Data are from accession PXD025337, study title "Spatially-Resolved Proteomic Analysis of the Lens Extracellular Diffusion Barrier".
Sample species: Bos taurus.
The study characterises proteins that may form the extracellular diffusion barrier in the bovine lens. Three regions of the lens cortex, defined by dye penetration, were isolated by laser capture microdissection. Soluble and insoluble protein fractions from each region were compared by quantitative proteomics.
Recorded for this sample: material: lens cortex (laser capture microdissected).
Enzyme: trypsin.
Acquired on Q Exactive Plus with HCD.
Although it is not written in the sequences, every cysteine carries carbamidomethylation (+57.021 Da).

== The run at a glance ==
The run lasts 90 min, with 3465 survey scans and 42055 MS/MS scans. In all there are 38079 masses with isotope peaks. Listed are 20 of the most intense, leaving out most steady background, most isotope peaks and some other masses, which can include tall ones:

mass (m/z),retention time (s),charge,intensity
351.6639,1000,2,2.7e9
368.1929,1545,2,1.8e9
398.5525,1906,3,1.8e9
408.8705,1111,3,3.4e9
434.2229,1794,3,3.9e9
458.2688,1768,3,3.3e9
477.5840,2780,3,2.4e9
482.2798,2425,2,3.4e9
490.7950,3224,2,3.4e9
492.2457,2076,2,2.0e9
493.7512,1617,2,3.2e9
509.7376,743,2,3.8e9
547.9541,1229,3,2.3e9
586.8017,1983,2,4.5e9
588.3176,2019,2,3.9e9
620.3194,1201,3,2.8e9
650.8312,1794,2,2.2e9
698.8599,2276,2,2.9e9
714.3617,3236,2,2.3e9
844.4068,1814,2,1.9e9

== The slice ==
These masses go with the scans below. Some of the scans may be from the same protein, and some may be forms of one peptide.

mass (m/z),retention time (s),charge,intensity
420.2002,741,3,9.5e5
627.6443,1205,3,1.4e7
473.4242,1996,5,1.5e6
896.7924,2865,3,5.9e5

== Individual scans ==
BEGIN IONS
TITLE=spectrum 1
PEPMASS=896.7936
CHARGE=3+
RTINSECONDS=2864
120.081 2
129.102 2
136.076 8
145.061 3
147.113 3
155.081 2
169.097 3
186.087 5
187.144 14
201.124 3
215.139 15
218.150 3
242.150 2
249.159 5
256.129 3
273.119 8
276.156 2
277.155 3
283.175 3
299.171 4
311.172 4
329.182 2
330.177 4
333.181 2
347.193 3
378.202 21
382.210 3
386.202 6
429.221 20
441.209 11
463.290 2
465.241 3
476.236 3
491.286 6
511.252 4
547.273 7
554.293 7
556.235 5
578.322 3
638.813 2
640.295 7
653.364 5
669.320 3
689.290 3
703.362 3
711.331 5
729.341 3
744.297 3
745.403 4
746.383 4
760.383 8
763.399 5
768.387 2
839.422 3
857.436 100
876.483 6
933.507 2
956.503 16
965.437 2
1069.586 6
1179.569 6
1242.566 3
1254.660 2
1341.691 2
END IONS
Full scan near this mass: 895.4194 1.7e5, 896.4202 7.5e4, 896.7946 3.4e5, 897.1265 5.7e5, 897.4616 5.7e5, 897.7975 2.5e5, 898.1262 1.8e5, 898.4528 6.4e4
Candidate peptides:
1) TIYISGQLGMDPASGQLVPGGVAEEAK 0.99
Explained peaks:
m/z 857.44: y9
m/z 378.20: b3
m/z 429.22: y9++
m/z 956.50: y10
m/z 215.14: b2
m/z 187.14: a2
m/z 441.21: int PASGQ
m/z 273.12: int SGQ
m/z 760.38: y8
m/z 136.08: Imm-Y
m/z 554.29: int PASGQL
m/z 547.27: y5
m/z 1069.59: y11
m/z 876.48: b8
m/z 1179.57: b11
m/z 386.20: int ISGQ
m/z 491.29: b4
m/z 763.40: b7
m/z 249.16: int IY-CO
m/z 186.09: int GQ
m/z 311.17: int VPGG
m/z 511.25: int PGGVAE
m/z 299.17: int GQL
m/z 703.36: y7
m/z 218.15: y2
m/z 839.42: y9-H2O
m/z 145.06: int SG
m/z 256.13: int PAS
m/z 277.16: int IY
m/z 169.10: int PA
m/z 382.21: int PGGVA
m/z 201.12: y2-NH3
m/z 476.24: y4
m/z 578.32: b5
m/z 347.19: y3
m/z 147.11: y1
m/z 1254.66: y13
m/z 129.10: y1-H2O
m/z 155.08: int PG
m/z 463.29: a4
m/z 329.18: y3-H2O
m/z 242.15: int QL
m/z 1341.69: y14
m/z 933.51: b9

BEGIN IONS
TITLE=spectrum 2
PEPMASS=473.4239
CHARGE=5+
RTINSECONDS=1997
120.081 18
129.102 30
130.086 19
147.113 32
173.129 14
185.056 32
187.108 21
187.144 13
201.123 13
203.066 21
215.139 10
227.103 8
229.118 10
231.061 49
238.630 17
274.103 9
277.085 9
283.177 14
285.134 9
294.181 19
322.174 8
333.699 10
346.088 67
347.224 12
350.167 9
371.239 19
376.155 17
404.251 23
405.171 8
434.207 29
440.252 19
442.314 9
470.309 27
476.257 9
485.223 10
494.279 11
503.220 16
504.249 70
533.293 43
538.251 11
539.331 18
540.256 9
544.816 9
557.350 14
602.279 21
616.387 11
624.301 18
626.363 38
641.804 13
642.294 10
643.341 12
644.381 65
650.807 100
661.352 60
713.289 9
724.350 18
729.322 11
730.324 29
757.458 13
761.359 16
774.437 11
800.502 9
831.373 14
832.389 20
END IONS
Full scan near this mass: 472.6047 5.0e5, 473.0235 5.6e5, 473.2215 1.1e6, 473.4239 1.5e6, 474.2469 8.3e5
Candidate peptides: none found

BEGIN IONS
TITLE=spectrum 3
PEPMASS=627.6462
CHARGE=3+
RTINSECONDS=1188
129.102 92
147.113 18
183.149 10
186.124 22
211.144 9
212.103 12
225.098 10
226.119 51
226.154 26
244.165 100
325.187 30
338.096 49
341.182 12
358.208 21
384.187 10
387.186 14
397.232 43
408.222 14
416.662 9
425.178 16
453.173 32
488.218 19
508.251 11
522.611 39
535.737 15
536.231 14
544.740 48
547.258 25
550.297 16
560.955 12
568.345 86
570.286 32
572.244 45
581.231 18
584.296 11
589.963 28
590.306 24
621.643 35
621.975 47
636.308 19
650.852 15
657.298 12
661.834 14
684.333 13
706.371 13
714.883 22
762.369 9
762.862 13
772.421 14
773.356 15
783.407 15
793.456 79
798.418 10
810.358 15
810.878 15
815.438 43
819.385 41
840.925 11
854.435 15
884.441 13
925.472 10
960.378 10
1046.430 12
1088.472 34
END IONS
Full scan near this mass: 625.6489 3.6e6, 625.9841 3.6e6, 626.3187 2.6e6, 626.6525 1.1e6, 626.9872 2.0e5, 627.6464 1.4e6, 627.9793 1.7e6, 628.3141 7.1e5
Candidate peptides: unknown

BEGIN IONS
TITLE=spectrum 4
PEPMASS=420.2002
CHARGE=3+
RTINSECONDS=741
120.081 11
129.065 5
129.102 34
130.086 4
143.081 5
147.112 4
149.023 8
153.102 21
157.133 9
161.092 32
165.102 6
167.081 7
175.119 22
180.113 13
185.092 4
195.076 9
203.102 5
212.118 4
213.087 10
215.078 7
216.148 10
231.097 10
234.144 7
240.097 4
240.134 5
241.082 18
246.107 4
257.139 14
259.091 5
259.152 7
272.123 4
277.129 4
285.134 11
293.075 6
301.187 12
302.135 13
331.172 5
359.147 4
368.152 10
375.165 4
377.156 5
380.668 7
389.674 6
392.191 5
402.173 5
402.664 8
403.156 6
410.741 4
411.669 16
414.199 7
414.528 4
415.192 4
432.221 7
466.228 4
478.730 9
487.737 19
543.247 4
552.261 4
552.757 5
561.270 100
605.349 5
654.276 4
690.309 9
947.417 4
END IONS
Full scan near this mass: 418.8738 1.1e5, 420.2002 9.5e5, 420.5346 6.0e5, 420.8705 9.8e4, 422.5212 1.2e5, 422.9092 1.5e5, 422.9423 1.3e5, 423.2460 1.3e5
Candidate peptides:
1) HFQREEQER 0.90
Explained peaks:
m/z 561.27: y4
m/z 175.12: y1
m/z 487.74: y7++
m/z 257.14: a2
m/z 285.13: b2
m/z 120.08: Imm-F
m/z 690.31: y5
m/z 478.73: y7-H2O++
m/z 414.20: b6++
m/z 432.22: y3
m/z 552.76: y8-NH3++
m/z 543.25: y4-H2O
m/z 415.19: y3-NH3
m/z 414.53: precursor-NH3+++
m/z 552.26: b4-NH3

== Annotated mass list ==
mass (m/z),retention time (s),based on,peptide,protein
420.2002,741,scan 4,HFQREEQER,MAP7
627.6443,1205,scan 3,unknown,-
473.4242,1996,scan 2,unknown,-
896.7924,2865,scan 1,TIYISGQLGMDPASGQLVPGGVAEEAK,RIDA